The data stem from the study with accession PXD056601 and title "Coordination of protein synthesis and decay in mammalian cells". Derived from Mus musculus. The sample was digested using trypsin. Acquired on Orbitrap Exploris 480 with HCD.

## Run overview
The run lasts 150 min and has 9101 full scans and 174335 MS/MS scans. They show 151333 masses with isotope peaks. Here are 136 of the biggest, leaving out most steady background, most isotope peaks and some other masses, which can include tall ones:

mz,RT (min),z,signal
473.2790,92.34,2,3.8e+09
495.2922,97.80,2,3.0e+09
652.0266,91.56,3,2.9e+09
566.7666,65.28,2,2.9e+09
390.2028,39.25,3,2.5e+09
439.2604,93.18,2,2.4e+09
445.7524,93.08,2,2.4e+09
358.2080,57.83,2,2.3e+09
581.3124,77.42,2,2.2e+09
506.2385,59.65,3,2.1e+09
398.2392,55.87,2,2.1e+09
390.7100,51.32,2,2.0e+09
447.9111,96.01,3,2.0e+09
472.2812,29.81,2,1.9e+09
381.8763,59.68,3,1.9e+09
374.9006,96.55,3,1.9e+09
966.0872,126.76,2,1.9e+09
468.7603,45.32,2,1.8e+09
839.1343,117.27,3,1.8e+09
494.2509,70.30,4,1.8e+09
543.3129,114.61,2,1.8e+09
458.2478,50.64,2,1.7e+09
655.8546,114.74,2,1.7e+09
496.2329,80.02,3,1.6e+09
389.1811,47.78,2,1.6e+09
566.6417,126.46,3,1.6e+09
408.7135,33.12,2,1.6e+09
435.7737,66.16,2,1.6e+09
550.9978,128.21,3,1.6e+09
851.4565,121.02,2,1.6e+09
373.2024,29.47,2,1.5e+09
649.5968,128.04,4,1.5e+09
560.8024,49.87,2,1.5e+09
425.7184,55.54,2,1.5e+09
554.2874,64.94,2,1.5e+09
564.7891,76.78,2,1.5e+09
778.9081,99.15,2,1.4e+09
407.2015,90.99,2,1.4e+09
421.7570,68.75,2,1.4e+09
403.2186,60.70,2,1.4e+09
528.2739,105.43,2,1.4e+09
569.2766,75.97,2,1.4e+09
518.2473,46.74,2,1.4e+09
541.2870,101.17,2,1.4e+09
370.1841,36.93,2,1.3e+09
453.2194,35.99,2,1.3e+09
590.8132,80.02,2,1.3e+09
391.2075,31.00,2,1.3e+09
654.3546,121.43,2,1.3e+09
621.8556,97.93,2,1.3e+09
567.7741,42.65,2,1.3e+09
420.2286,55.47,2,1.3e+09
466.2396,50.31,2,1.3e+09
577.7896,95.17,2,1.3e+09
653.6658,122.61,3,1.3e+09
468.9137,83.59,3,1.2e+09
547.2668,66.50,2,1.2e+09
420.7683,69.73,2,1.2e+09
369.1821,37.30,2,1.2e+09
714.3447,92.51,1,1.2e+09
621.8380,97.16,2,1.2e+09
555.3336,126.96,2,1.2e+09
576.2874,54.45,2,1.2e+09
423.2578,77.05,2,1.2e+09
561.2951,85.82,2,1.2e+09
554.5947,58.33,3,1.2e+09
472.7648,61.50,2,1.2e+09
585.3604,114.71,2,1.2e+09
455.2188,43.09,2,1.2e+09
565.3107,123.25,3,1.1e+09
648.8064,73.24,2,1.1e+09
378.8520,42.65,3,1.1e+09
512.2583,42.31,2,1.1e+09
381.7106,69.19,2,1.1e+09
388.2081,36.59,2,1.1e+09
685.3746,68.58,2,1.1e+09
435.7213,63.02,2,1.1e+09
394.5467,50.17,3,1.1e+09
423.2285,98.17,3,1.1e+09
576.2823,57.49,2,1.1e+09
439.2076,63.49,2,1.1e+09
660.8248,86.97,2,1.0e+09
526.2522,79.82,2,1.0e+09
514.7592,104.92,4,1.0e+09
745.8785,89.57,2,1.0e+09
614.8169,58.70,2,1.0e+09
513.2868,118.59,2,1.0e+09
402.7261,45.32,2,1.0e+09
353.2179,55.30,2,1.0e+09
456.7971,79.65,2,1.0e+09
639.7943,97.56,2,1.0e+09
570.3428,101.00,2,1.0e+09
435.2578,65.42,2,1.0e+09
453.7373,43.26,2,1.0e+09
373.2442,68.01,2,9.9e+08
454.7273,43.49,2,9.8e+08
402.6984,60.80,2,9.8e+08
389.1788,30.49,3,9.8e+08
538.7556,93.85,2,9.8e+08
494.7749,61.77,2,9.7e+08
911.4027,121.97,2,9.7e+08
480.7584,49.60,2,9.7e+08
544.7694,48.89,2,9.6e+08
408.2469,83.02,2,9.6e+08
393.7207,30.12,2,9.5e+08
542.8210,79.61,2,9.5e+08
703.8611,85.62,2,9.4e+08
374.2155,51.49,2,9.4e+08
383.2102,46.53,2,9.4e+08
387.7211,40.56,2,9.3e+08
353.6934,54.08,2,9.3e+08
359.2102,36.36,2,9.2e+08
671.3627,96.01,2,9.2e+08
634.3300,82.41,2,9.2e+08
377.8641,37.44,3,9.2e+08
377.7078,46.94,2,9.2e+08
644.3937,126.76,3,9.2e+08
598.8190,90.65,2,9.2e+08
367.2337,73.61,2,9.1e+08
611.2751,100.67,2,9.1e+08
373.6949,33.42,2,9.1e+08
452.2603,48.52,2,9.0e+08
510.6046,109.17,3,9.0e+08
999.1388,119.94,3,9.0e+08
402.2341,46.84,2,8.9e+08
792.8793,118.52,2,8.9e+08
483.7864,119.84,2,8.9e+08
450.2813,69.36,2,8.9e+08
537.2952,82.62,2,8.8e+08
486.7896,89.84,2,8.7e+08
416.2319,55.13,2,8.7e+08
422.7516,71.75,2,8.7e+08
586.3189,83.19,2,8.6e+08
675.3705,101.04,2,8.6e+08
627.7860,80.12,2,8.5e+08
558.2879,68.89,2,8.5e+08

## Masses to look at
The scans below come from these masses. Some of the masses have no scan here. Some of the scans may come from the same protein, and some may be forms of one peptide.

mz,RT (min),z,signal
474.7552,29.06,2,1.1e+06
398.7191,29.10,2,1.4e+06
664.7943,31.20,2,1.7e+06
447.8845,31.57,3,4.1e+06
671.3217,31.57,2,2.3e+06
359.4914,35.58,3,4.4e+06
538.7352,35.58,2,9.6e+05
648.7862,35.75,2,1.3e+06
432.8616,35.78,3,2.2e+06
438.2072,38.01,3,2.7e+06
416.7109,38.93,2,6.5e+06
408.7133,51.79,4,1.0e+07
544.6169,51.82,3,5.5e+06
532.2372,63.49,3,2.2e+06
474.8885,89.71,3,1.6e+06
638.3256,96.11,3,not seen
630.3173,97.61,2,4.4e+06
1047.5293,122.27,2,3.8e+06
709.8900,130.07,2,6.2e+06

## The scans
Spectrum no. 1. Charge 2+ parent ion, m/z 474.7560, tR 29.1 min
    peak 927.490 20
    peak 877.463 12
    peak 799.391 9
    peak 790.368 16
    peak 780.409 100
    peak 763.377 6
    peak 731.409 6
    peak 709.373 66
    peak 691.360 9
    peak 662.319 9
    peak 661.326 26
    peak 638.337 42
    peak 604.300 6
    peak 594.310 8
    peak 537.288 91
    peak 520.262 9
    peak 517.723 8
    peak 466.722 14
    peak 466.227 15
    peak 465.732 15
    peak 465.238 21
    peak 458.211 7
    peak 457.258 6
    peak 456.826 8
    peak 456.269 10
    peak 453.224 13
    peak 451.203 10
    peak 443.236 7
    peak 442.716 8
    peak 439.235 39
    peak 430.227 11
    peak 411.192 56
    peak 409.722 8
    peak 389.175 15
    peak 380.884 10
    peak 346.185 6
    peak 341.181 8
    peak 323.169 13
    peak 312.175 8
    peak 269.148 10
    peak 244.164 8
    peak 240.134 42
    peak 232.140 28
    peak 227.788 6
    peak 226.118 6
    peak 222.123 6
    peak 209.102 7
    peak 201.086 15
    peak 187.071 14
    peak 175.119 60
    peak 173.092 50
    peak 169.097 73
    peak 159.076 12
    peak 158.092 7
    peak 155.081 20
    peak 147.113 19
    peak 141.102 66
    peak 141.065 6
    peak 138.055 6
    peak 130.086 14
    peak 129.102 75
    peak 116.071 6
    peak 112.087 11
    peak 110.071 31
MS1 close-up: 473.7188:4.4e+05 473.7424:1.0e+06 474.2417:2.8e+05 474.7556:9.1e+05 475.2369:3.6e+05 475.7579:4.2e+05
Peak annotations: 110.07 = imm H | 112.09 = imm R-NH3 | 141.10 = a2 | 155.08 = internal AT-H2O | 158.09 = y1-NH3 | 169.10 = b2 | 173.09 = internal AT | 175.12 = y1 | 222.12 = b3-H2O | 226.12 = internal PQ | 240.13 = b3 | 269.15 = y4^2 | 312.18 = y2 | 341.18 = internal PAAT | 346.19 = y6-H2O^2 | 430.23 = y8-H2O^2 | 439.24 = y8^2 | 520.26 = y4-NH3 | 537.29 = y4 | 638.34 = y5 | 691.36 = y6-H2O | 709.37 = y6 | 763.38 = y7-NH3 | 780.41 = y7 | 877.46 = y8
Proposed peptide: APAATPQHR [very strong, 99%]

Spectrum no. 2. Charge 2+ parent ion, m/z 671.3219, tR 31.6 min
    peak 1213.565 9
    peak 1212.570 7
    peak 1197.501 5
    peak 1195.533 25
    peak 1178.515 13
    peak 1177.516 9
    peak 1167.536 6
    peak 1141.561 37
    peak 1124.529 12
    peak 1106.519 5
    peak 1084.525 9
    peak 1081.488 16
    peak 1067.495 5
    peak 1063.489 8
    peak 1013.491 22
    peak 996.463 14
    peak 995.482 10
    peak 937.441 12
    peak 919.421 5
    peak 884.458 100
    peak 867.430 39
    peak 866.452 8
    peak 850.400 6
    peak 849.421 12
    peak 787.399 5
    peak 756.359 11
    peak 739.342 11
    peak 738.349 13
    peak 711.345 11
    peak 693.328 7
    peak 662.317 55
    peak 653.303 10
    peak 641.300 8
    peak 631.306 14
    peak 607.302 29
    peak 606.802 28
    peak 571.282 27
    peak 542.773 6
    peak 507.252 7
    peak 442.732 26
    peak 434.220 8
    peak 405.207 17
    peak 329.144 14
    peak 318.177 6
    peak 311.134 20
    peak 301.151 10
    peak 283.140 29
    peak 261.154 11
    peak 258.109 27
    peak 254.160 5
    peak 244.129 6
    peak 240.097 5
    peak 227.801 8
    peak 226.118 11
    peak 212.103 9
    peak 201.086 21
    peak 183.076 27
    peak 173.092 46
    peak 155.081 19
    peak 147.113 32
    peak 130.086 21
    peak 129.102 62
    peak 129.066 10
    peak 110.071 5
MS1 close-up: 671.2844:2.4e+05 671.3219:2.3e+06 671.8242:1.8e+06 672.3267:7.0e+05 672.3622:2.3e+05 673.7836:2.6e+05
Peak annotations: 129.07 = internal AG | 129.10 = y1-H2O | 130.09 = y1-NH3 | 147.11 = y1 | 173.09 = a2 | 183.08 = b2-H2O | 201.09 = b2 | 240.10 = b3-H2O | 244.13 = y2-NH3 | 254.16 = internal PR | 258.11 = b3 | 261.15 = y2 | 301.15 = y3-NH3 | 311.13 = b4-H2O | 318.18 = y3 | 329.14 = b4 | 405.21 = y4 | 434.22 = y8-NH3^2 | 442.73 = y8^2 | 507.25 = y9^2 | 542.77 = y10^2 | 571.28 = y11^2 | 606.80 = y12^2 | 607.30 = y12^2 13C | 631.31 = y6 | 662.32 = precursor-H2O^2 | 693.33 = b7-H2O | 711.35 = b7 | 787.40 = y7 | 866.45 = y8-H2O | 867.43 = y8-NH3 | 884.46 = y8 | 919.42 = b9-H2O | 937.44 = b9 | 995.48 = y9-H2O | 996.46 = y9-NH3 | 1013.49 = y9 | 1063.49 = b11-H2O | 1067.50 = y10-NH3 | 1081.49 = b11 | 1084.53 = y10 | 1124.53 = y11-NH3 | 1141.56 = y11 | 1167.54 = a12 | 1177.52 = b12-H2O | 1178.52 = b12-NH3 | 1195.53 = b12
Proposed peptide: EAGAEPRPESGNK [very strong, 99%]

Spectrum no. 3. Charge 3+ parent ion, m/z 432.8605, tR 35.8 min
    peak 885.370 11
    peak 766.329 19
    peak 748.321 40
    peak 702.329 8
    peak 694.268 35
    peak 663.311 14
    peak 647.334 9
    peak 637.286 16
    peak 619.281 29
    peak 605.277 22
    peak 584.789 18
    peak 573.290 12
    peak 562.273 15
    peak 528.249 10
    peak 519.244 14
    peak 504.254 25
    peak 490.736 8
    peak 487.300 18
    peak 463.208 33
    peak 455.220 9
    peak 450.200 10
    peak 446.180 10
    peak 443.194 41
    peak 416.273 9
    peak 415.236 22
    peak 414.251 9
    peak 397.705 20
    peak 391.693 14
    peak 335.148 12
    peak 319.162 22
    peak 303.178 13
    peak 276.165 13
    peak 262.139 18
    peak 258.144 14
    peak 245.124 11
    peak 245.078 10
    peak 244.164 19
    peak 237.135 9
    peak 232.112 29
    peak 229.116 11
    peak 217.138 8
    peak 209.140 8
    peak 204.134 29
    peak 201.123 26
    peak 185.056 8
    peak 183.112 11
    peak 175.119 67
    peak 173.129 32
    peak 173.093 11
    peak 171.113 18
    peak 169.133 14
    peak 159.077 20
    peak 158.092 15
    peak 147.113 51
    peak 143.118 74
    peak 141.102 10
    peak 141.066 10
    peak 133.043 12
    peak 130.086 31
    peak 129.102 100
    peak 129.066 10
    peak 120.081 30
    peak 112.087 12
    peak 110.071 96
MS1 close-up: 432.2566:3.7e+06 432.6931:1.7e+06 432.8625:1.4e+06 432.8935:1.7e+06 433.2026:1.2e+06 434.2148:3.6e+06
Peak annotations: 120.08 = imm F | 129.10 = y1-H2O | 130.09 = y1-NH3 | 147.11 = y1 | 185.06 = b2-NH3 | 258.14 = y2-H2O | 397.71 = y6^2 | 455.22 = y7^2 | 490.74 = y8^2 | 519.24 = y4 | 647.33 = y5
Proposed peptide: NSDADFKENEK [strong, 90%]

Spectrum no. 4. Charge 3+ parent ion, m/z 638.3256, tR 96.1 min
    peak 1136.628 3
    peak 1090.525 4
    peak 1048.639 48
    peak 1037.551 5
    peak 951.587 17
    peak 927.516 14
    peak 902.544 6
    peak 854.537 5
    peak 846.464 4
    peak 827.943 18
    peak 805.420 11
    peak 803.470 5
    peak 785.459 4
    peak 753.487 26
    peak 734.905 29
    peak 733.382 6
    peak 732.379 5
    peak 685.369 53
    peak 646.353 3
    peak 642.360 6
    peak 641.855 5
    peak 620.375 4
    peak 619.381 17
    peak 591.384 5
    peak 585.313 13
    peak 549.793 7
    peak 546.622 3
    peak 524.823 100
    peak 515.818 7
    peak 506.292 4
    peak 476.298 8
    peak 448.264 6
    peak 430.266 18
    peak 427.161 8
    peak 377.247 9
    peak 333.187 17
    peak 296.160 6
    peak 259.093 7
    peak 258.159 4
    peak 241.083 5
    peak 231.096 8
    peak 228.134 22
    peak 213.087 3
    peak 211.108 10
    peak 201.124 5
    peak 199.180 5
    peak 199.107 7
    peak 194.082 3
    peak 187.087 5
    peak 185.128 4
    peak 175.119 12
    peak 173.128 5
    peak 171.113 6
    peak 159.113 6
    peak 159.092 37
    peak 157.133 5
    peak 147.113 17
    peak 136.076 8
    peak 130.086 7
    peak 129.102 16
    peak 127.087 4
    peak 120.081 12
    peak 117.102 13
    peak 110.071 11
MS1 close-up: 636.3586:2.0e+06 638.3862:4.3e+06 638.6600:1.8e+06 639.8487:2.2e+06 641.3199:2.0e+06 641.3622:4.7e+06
Peak annotations: 110.07 = imm H | 120.08 = imm F | 159.09 = imm W | 175.12 = y1 | 231.10 = a2 | 241.08 = b2-H2O | 259.09 = b2 | 333.19 = y3 | 427.16 = b3-H2O | 549.79 = y9^2 | 585.31 = y10^2 | 641.86 = y11^2 | 642.36 = y11^2 13C | 685.37 = y12^2 | 733.38 = b12^2 | 734.91 = y13^2 | 805.42 = y7 | 827.94 = y14^2
Proposed peptide: EEWVSLAHRPFLDASR [very strong, 99%]
Probably co-isolated: VQPPTPLLPSVK [z=2] - 147.11 = y1 | 228.13 = b2 | 430.27 = y4 | 753.49 = y7 | 854.54 = y8 | 951.59 = y9 | 1048.64 = y10

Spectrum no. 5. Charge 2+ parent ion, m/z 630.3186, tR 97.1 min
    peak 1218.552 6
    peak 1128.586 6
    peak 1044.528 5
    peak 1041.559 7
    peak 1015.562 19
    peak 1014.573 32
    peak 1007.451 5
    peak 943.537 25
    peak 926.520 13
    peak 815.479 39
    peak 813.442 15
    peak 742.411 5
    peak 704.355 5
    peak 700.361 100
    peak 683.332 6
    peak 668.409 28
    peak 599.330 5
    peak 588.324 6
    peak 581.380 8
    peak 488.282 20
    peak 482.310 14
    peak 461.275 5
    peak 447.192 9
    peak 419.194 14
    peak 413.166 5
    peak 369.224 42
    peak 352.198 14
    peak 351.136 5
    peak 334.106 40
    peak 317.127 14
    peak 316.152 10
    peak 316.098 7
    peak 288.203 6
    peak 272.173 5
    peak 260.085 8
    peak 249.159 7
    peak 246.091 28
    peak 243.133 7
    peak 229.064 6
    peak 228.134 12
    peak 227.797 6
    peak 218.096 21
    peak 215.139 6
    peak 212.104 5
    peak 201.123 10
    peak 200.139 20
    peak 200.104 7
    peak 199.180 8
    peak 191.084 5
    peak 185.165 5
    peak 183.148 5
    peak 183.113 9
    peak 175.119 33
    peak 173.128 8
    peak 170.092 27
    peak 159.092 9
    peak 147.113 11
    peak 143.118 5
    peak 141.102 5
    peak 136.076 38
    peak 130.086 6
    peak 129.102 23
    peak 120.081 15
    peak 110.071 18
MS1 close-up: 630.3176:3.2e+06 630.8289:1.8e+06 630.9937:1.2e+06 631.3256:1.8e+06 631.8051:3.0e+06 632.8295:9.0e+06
Peak annotations: 175.12 = y1 | 191.08 = a2 | 288.20 = y2 | 316.10 = b3-H2O | 316.15 = internal SDL | 334.11 = b3 | 413.17 = internal PDEA | 419.19 = a4 | 447.19 = b4 | 488.28 = y4 | 683.33 = y6-NH3 | 700.36 = y6 | 813.44 = y7 | 1041.56 = y9 | 1128.59 = y10
Proposed peptide: MSDLIPDEALR [very strong, 99%]
Probably co-isolated: NMAQFSVLPPR [z=2] - 246.09 = b2 | 272.17 = y2 | 317.13 = b3 | 369.22 = y3 | 482.31 = y4 | 581.38 = y5 | 668.41 = y6 | 815.48 = y7 | 943.54 = y8 | 1014.57 = y9

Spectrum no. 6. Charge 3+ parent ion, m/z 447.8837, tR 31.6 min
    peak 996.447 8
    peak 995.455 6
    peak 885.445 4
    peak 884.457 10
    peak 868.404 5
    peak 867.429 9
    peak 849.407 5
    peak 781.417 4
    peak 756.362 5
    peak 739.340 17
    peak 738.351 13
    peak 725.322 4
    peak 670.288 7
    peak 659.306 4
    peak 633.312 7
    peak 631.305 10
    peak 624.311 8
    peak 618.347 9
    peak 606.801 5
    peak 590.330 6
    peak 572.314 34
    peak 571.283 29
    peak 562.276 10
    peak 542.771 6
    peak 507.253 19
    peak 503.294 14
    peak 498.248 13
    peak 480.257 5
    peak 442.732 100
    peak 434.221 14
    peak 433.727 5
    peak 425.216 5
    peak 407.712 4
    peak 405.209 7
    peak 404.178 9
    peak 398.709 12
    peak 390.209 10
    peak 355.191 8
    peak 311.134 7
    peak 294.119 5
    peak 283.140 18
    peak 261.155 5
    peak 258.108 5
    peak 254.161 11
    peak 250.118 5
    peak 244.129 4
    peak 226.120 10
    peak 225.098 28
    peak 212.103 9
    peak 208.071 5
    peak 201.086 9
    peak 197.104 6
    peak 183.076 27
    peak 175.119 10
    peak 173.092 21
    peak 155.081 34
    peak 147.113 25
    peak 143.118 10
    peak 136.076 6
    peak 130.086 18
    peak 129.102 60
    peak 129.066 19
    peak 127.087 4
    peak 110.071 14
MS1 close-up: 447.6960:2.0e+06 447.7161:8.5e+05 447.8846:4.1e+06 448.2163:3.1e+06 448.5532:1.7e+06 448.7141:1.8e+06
Same neutral mass as scan 2, in a different charge state and at about the same time. The peaks in common include that scan's y4, y6, y8, y8^2, y9^2, y10^2, y11^2 and y12^2.
Peak annotations: 129.07 = internal AG | 129.10 = y1-H2O | 130.09 = y1-NH3 | 147.11 = y1 | 173.09 = a2 | 183.08 = b2-H2O | 201.09 = b2 | 244.13 = y2-NH3 | 254.16 = internal PR | 258.11 = b3 | 261.16 = y2 | 311.13 = b4-H2O | 405.21 = y4 | 433.73 = y8-H2O^2 | 434.22 = y8-NH3^2 | 442.73 = y8^2 | 480.26 = internal EPRP | 498.25 = y9-H2O^2 | 507.25 = y9^2 | 542.77 = y10^2 | 562.28 = y11-H2O^2 | 571.28 = y11^2 | 606.80 = y12^2 | 624.31 = internal PRPESG | 631.31 = y6 | 867.43 = y8-NH3 | 884.46 = y8
Proposed peptide: EAGAEPRPESGNK [very strong, 99%]

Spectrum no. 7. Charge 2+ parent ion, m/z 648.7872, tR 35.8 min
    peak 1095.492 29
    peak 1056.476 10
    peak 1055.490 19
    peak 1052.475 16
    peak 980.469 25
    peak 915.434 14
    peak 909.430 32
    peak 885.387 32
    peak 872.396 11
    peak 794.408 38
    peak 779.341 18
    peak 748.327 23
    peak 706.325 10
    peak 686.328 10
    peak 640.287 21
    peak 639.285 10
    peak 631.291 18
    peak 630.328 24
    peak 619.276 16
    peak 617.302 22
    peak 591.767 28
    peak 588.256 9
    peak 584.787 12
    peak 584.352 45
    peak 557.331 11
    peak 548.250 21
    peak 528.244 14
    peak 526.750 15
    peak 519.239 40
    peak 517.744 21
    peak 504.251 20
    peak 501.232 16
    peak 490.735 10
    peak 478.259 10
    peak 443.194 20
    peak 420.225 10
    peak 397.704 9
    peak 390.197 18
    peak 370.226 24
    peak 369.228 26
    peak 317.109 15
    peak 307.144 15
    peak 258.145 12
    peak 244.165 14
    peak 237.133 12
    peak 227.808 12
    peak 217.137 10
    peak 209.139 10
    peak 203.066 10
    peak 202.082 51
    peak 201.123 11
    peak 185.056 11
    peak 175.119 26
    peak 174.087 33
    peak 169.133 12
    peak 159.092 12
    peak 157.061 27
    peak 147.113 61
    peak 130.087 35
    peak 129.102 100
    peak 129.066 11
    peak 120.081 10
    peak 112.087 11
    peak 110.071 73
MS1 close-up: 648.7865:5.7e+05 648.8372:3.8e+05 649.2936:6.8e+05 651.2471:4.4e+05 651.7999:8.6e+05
Same neutral mass as scan 3, at another charge and at about the same time. Recurring here: that scan's y1, y4, y6^2 and y8^2.
Peak annotations: 120.08 = imm F | 129.10 = y1-H2O | 130.09 = y1-NH3 | 147.11 = y1 | 174.09 = a2 | 185.06 = b2-NH3 | 202.08 = b2 | 258.15 = y2-H2O | 317.11 = b3 | 390.20 = y3 | 397.70 = y6^2 | 490.74 = y8^2 | 501.23 = y4-H2O | 519.24 = y4 | 548.25 = y9^2 | 591.77 = y10^2 | 794.41 = y6 | 909.43 = y7 | 980.47 = y8 | 1095.49 = y9
Proposed peptide: NSDADFKENEK [very strong, 99%]

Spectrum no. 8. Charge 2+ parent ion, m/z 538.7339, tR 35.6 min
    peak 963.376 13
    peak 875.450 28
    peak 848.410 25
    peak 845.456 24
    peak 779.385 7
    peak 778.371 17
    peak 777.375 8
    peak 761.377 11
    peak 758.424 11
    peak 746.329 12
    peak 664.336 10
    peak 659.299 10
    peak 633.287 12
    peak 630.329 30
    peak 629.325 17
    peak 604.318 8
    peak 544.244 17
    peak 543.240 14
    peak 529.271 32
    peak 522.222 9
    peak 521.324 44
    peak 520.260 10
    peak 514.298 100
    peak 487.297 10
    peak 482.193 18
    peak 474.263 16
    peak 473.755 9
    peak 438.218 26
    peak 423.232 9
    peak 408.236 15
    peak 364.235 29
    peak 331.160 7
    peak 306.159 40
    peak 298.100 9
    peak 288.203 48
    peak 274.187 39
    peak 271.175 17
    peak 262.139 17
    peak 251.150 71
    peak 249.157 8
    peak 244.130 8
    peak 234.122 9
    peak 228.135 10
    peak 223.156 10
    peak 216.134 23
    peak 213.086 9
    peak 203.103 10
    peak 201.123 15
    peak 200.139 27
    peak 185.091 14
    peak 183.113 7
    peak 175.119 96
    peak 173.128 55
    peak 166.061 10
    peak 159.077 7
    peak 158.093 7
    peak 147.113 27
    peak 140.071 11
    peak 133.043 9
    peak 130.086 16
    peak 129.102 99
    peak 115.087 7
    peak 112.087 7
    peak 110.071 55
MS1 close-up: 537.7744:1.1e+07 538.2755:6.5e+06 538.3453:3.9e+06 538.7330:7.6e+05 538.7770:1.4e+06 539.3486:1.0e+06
Peak annotations: 110.07 = imm H | 112.09 = imm R-NH3 | 133.04 = imm C(cam) | 158.09 = y1-NH3 | 175.12 = y1 | 306.16 = y2 | 482.19 = y8^2 | 659.30 = y5 | 746.33 = y6 | 963.38 = y8
Proposed peptide: IGC(cam)SHTDMR [very strong, 98%]

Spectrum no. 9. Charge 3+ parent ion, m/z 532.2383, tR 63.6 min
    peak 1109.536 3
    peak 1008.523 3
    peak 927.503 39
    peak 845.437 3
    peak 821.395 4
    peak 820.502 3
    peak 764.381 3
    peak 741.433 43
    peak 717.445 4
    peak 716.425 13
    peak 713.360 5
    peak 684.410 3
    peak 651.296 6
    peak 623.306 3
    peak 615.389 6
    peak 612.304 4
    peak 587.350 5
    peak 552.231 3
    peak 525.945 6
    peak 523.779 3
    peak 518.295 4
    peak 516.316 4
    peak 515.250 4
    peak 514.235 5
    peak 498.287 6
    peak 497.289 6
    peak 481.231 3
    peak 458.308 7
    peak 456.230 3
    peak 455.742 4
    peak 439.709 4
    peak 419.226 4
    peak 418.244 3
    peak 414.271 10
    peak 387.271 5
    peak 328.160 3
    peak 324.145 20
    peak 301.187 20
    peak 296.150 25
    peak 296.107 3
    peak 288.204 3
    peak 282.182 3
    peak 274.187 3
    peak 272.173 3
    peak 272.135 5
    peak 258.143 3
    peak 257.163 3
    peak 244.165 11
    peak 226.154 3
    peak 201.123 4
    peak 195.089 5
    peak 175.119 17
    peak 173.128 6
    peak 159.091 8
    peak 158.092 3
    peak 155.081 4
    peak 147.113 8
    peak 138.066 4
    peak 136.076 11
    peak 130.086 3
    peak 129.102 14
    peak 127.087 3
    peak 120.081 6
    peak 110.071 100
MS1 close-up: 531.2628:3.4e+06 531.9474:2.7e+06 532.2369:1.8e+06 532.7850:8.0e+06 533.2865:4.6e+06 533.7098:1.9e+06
Peak annotations: 110.07 = imm H | 136.08 = imm Y | 158.09 = y1-NH3 | 175.12 = y1 | 257.16 = y2-NH3 | 274.19 = y2 | 387.27 = y3 | 458.31 = y4 | 587.35 = y5 | 845.44 = y7 | 1109.54 = y9
Proposed peptide: MC(cam)GHTYEEEAIVR [very strong, 99%]
Probably co-isolated: HWGGNVLGPK [z=2] - 147.11 = y1 | 244.17 = y2 | 301.19 = y3 | 324.15 = b2 | 414.27 = y4 | 552.23 = b5 | 651.30 = b6 | 764.38 = b7 | 927.50 = y9

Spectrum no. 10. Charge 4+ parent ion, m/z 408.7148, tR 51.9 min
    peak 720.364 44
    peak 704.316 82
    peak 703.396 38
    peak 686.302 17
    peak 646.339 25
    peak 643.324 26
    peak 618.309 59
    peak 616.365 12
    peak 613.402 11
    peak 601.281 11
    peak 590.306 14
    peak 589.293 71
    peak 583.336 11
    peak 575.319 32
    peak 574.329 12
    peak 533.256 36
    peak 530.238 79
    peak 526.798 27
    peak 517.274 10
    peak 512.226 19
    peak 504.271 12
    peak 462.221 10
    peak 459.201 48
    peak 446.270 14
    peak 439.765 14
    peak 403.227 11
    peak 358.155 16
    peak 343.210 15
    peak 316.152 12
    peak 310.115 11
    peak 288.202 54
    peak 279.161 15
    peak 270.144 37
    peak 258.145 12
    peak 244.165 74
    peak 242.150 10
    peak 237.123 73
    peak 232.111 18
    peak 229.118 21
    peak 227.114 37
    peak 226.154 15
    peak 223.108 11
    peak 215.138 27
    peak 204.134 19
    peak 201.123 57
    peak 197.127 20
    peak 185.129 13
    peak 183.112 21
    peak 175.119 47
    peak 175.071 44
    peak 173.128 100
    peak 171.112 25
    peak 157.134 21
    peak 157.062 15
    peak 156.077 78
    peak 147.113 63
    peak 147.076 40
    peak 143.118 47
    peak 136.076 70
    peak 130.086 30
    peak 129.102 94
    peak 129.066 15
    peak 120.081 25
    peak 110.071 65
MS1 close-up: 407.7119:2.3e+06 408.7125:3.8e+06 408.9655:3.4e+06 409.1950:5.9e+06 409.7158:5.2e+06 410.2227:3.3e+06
Peak annotations: 110.07 = imm H | 129.10 = y1-H2O | 130.09 = y1-NH3 | 136.08 = imm Y | 147.11 = y1 | 226.15 = y2-H2O | 237.12 = a2 | 242.15 = internal GAL | 244.17 = y2 | 316.15 = internal SDI | 439.77 = y8^2 | 526.80 = y10^2 | 574.33 = y11-H2O^2 | 583.34 = y11^2 | 613.40 = y6
Proposed peptide: TYSDISSHQGALKPK [strong, 90%]

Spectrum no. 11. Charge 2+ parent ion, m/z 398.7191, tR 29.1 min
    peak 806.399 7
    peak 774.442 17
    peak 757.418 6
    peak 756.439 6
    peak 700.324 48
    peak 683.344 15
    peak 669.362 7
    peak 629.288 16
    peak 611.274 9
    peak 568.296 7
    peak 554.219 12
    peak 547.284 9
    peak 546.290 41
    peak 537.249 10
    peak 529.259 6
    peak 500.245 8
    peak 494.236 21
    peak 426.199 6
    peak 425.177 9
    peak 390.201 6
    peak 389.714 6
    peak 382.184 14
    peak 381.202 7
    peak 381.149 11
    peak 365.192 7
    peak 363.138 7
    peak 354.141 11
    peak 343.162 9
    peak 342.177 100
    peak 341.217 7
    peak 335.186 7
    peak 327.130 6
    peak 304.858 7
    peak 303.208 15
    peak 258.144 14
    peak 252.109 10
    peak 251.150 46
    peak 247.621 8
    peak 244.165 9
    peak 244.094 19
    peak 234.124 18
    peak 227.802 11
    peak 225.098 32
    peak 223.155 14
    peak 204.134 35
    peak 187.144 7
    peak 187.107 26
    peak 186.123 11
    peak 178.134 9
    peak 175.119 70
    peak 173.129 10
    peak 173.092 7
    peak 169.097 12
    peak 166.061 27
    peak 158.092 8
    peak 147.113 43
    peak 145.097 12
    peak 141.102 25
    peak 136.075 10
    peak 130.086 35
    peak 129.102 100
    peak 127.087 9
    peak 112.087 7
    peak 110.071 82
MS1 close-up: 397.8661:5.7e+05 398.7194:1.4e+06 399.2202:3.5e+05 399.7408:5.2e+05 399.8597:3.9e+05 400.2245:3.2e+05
Peak annotations: 110.07 = imm H | 129.10 = y1-H2O | 130.09 = y1-NH3 | 147.11 = y1 | 186.12 = y2-H2O | 187.11 = y2-NH3 | 204.13 = y2 | 223.16 = a2 | 244.09 = internal NE | 247.62 = b4^2 | 251.15 = b2 | 252.11 = internal HN | 342.18 = y6^2 | 343.16 = internal NEV | 363.14 = internal HNE-H2O | 365.19 = b3 | 381.15 = internal HNE | 389.71 = precursor-H2O^2 | 390.20 = precursor-NH3^2 | 494.24 = b4 | 529.26 = y5-NH3 | 546.29 = y5 | 683.34 = y6
Proposed peptide: LHNEVGK [very strong, 99%]

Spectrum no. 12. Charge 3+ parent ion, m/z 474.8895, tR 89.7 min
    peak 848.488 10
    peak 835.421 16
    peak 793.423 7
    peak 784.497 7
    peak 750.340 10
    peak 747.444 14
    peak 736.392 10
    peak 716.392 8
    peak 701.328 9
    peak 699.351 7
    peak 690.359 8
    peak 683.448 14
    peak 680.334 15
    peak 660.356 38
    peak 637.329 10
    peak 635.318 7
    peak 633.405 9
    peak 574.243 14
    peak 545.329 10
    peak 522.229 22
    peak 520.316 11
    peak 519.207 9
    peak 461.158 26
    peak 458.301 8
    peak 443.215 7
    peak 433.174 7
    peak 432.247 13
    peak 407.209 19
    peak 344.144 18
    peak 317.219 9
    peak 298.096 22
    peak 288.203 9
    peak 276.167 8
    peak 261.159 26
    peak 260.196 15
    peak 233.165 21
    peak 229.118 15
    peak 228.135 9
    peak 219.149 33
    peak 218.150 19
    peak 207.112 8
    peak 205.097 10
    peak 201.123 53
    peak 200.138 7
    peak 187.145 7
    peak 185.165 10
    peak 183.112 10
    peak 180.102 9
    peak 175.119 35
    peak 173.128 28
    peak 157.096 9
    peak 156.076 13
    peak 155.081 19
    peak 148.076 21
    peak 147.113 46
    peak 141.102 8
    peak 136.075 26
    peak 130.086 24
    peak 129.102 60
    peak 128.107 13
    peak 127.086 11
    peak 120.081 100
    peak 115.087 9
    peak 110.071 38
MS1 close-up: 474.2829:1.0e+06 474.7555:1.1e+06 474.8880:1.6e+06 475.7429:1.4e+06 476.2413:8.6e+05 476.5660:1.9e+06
Peak annotations: 110.07 = imm H | 136.08 = imm Y | 175.12 = y1 | 298.10 = b2 | 407.21 = y3 | 461.16 = b3 | 522.23 = y4 | 574.24 = b4 | 635.32 = y5 | 750.34 = y6
Proposed peptide: C(cam)HYLVDLDTMR [very strong, 99%]

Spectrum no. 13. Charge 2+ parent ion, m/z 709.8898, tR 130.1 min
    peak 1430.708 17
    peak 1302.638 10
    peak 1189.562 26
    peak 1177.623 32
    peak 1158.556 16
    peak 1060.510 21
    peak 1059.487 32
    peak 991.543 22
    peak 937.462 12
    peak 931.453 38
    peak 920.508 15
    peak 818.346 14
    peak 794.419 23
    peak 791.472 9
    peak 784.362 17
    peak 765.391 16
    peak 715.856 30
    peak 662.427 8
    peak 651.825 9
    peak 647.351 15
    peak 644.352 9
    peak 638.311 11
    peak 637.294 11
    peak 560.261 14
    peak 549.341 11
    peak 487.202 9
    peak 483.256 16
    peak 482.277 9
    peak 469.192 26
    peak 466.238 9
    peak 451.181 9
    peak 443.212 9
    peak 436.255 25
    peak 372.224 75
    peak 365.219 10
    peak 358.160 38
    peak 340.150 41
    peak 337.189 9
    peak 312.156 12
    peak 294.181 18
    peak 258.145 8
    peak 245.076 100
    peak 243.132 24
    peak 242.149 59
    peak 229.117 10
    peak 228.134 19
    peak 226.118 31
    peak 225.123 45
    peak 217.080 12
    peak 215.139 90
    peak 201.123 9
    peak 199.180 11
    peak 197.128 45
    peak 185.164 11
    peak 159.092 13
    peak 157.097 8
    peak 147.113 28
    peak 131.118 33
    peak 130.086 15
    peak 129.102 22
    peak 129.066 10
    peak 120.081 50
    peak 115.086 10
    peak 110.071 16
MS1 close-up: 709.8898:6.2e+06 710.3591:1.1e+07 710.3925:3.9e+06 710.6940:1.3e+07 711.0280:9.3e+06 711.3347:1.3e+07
Peak annotations: 120.08 = imm F | 129.10 = y1-H2O | 130.09 = y1-NH3 | 147.11 = y1 | 159.09 = imm W | 225.12 = b2-NH3 | 242.15 = b2 | 294.18 = y2 | 365.22 = y3 | 436.26 = y4 | 443.21 = internal AEEL | 549.34 = y5 | 662.43 = y6 | 791.47 = y7 | 920.51 = y8 | 991.54 = y9 | 1177.62 = y10
Proposed peptide: IQWAEELIAAFK [very strong, 99%]
Probably co-isolated: ELDELVGAIEEHFFQPQK [z=3] - 243.13 = b2 | 358.16 = b3 | 372.22 = y3 | 487.20 = b4 | 647.35 = y5 | 794.42 = y6 | 1189.56 = y9 | 1430.71 = y12

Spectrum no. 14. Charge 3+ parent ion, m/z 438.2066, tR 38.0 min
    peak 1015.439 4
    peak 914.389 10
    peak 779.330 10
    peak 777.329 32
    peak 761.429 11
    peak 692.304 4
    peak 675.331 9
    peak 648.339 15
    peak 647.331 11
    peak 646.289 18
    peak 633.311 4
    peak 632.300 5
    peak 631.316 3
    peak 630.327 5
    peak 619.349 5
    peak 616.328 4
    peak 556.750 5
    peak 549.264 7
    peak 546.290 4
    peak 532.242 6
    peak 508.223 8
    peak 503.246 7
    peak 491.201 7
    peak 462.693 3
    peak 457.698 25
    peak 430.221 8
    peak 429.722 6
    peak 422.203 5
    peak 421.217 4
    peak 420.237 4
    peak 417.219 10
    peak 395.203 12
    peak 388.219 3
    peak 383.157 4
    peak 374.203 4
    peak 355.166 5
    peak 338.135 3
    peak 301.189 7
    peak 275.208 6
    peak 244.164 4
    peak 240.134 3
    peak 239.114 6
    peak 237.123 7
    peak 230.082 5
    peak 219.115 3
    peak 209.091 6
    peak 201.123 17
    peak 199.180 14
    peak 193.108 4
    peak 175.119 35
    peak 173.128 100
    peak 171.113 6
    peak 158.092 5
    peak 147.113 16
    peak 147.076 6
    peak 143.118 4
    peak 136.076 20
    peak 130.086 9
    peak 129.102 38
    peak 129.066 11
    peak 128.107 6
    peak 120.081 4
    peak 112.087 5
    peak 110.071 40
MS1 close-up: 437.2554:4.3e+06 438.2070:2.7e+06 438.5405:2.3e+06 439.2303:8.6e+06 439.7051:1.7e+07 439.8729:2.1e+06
Peak annotations: 110.07 = imm H | 112.09 = imm R-NH3 | 158.09 = y1-NH3 | 173.13 = a2 | 175.12 = y1 | 201.12 = b2 | 239.11 = internal TH | 417.22 = y3 | 457.70 = y7^2 | 508.22 = y8^2 | 532.24 = y4 | 556.75 = y9^2 | 646.29 = y5 | 777.33 = y6 | 914.39 = y7 | 1015.44 = y8
Proposed peptide: TVPTHMNDQNR [very strong, 99%]

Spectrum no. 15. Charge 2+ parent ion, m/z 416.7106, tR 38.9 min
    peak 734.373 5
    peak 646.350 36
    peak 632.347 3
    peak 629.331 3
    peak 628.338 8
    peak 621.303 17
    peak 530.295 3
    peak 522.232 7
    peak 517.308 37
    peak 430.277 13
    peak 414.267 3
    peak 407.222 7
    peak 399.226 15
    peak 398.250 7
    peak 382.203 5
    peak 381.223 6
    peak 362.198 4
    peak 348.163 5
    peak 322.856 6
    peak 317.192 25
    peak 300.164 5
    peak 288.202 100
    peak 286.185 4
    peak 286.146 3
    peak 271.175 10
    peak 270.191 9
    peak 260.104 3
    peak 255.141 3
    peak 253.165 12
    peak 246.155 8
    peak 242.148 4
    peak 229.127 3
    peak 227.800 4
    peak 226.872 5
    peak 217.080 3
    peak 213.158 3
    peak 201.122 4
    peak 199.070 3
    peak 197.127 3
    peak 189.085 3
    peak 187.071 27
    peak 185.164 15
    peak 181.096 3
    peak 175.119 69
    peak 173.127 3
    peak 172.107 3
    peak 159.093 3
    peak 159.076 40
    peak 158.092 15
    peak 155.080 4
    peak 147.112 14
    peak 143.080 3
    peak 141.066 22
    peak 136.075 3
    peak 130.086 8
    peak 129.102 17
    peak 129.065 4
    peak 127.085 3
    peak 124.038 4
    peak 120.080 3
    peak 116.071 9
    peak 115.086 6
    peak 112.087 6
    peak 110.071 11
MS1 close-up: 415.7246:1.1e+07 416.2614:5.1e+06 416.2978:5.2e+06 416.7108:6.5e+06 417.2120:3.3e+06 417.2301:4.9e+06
Peak annotations: 112.09 = imm R-NH3 | 115.09 = internal AA-CO | 143.08 = internal AA | 158.09 = y1-NH3 | 159.08 = a2 | 173.13 = internal SI-CO | 175.12 = y1 | 187.07 = b2 | 189.09 = internal ES-CO | 199.07 = internal ES-H2O | 201.12 = internal SI | 217.08 = internal ES | 229.13 = y2-NH3 | 246.16 = y2 | 300.16 = y3-NH3 | 317.19 = y3 | 430.28 = y4 | 517.31 = y5 | 628.34 = y6-H2O | 646.35 = y6
Proposed peptide: GEESIAAR [very strong, 99%]

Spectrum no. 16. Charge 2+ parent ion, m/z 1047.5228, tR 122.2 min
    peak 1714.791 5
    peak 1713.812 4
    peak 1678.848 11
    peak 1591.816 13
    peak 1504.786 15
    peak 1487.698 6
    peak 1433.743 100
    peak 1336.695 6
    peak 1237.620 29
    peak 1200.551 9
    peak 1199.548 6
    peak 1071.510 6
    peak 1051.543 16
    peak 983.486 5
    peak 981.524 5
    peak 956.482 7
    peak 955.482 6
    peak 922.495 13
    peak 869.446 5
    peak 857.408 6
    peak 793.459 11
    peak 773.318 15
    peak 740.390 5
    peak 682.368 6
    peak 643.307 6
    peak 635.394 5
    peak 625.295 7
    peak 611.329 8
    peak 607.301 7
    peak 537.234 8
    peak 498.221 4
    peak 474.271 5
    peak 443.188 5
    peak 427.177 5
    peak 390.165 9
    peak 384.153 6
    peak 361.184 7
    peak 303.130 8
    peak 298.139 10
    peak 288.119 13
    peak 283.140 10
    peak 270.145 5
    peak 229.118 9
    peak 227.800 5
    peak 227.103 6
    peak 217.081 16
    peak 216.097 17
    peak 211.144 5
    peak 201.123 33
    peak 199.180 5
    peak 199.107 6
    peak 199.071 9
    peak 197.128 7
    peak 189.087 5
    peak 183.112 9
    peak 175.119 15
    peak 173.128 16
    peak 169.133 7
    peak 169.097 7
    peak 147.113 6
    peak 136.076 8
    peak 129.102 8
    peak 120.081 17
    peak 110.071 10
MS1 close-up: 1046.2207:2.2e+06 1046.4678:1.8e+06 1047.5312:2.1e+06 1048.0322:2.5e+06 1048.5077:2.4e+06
Peak annotations: 120.08 = imm F | 169.10 = internal AP | 169.13 = internal PV-CO | 173.13 = a2 | 175.12 = y1 | 183.11 = b2-H2O | 189.09 = internal ES-CO | 197.13 = internal PV | 199.07 = internal ES-H2O | 201.12 = b2 | 216.10 = internal SQ | 217.08 = internal ES | 270.15 = b3-H2O | 288.12 = internal ESA | 303.13 = internal SQS | 390.17 = internal SQSS | 635.39 = y5 | 643.31 = b7-H2O | 793.46 = y7 | 922.50 = y8 | 1051.54 = y9 | 1237.62 = y10 | 1336.70 = y11 | 1433.74 = y12 | 1504.79 = y13 | 1591.82 = y14 | 1678.85 = y15
Proposed peptide: TVSQSSAPVWEESASFLIR [very strong, 99%]

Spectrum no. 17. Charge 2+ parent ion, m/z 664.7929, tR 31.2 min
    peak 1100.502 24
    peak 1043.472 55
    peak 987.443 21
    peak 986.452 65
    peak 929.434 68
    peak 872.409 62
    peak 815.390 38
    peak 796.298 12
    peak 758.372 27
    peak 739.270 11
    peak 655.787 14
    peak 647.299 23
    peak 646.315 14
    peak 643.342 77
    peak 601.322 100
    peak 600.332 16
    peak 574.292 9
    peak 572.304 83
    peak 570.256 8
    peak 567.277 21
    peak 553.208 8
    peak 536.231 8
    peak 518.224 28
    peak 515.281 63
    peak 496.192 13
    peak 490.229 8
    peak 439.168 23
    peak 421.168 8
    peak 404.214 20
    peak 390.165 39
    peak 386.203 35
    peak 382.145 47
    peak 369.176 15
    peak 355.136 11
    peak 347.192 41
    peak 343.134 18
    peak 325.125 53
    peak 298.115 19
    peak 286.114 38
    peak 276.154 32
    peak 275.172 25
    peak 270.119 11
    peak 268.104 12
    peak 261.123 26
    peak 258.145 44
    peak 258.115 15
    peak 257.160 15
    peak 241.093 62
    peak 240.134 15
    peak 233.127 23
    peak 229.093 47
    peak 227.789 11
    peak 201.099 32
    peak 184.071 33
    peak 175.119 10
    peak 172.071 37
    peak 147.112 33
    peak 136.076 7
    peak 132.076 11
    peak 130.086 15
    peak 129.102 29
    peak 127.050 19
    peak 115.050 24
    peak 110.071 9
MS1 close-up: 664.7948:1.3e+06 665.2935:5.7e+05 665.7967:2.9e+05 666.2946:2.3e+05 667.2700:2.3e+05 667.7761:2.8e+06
Peak annotations: 115.05 = b2 | 129.10 = y1-H2O | 130.09 = y1-NH3 | 147.11 = y1 | 172.07 = b3 | 201.10 = a4 | 229.09 = b4 | 240.13 = internal PAA | 258.15 = y2-H2O | 268.10 = b5-H2O | 276.15 = y2 | 286.11 = b5 | 325.13 = b6-H2O | 343.13 = b6 | 347.19 = y3 | 369.18 = internal PAAE | 382.15 = b7-H2O | 439.17 = b8-H2O | 496.19 = b9-H2O | 515.28 = y5 | 553.21 = b10-H2O | 570.26 = y15-H2O^2 | 572.30 = y6 | 643.34 = y7 | 655.79 = precursor-H2O^2 | 739.27 = b12-H2O | 758.37 = y8 | 796.30 = b13-H2O | 815.39 = y9 | 872.41 = y10 | 929.43 = y11 | 986.45 = y12 | 1043.47 = y13 | 1100.50 = y14
Proposed peptide: GGGGGGGGGGDAGPAAEK [very strong, 99%]

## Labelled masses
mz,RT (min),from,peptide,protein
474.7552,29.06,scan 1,APAATPQHR,Rexo4
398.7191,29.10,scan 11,LHNEVGK,Gga3
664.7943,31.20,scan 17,GGGGGGGGGGDAGPAAEK,Alg9
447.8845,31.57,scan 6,EAGAEPRPESGNK,Alg9
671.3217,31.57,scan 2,EAGAEPRPESGNK,Alg9
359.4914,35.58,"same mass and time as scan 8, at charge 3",IGC(cam)SHTDMR,Nsmce2
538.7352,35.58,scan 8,IGC(cam)SHTDMR,Nsmce2
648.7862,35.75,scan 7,NSDADFKENEK,Nsmce2
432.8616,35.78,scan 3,NSDADFKENEK,Nsmce2
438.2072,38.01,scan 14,TVPTHMNDQNR,Alg9
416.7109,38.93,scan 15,GEESIAAR,Rexo4
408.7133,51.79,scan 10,TYSDISSHQGALKPK,Rexo4
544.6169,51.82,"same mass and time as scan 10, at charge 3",TYSDISSHQGALKPK,Rexo4
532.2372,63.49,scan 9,MC(cam)GHTYEEEAIVR,Nsmce2
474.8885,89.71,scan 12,C(cam)HYLVDLDTMR,Alg9
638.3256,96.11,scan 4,EEWVSLAHRPFLDASR,Alg9
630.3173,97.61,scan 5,MSDLIPDEALR,Nsmce2
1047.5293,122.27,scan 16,TVSQSSAPVWEESASFLIR,Esyt1
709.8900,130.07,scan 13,IQWAEELIAAFK,Clybl

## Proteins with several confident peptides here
- Scans 1, 10 and 15: 3 peptides of RNA exonuclease 4 (Rexo4, Q6PAQ4). These scans cover residues 172-186, 267-274 and 420-428 of its 432 residues.
- Scans 2, 4, 6, 12, 14 and 17: 5 peptides of Alpha-1,2-mannosyltransferase ALG9 (Alg9, Q8VDI9). These scans cover residues 12-29, 37-49, 511-521, 533-543 and 556-571 of its 611 residues.
- Scans 3, 5, 7, 8 and 9: 4 peptides of E3 SUMO-protein ligase NSE2 (Nsmce2, Q91VT1). These scans cover residues 115-125, 184-196 and 213-232 of its 247 residues.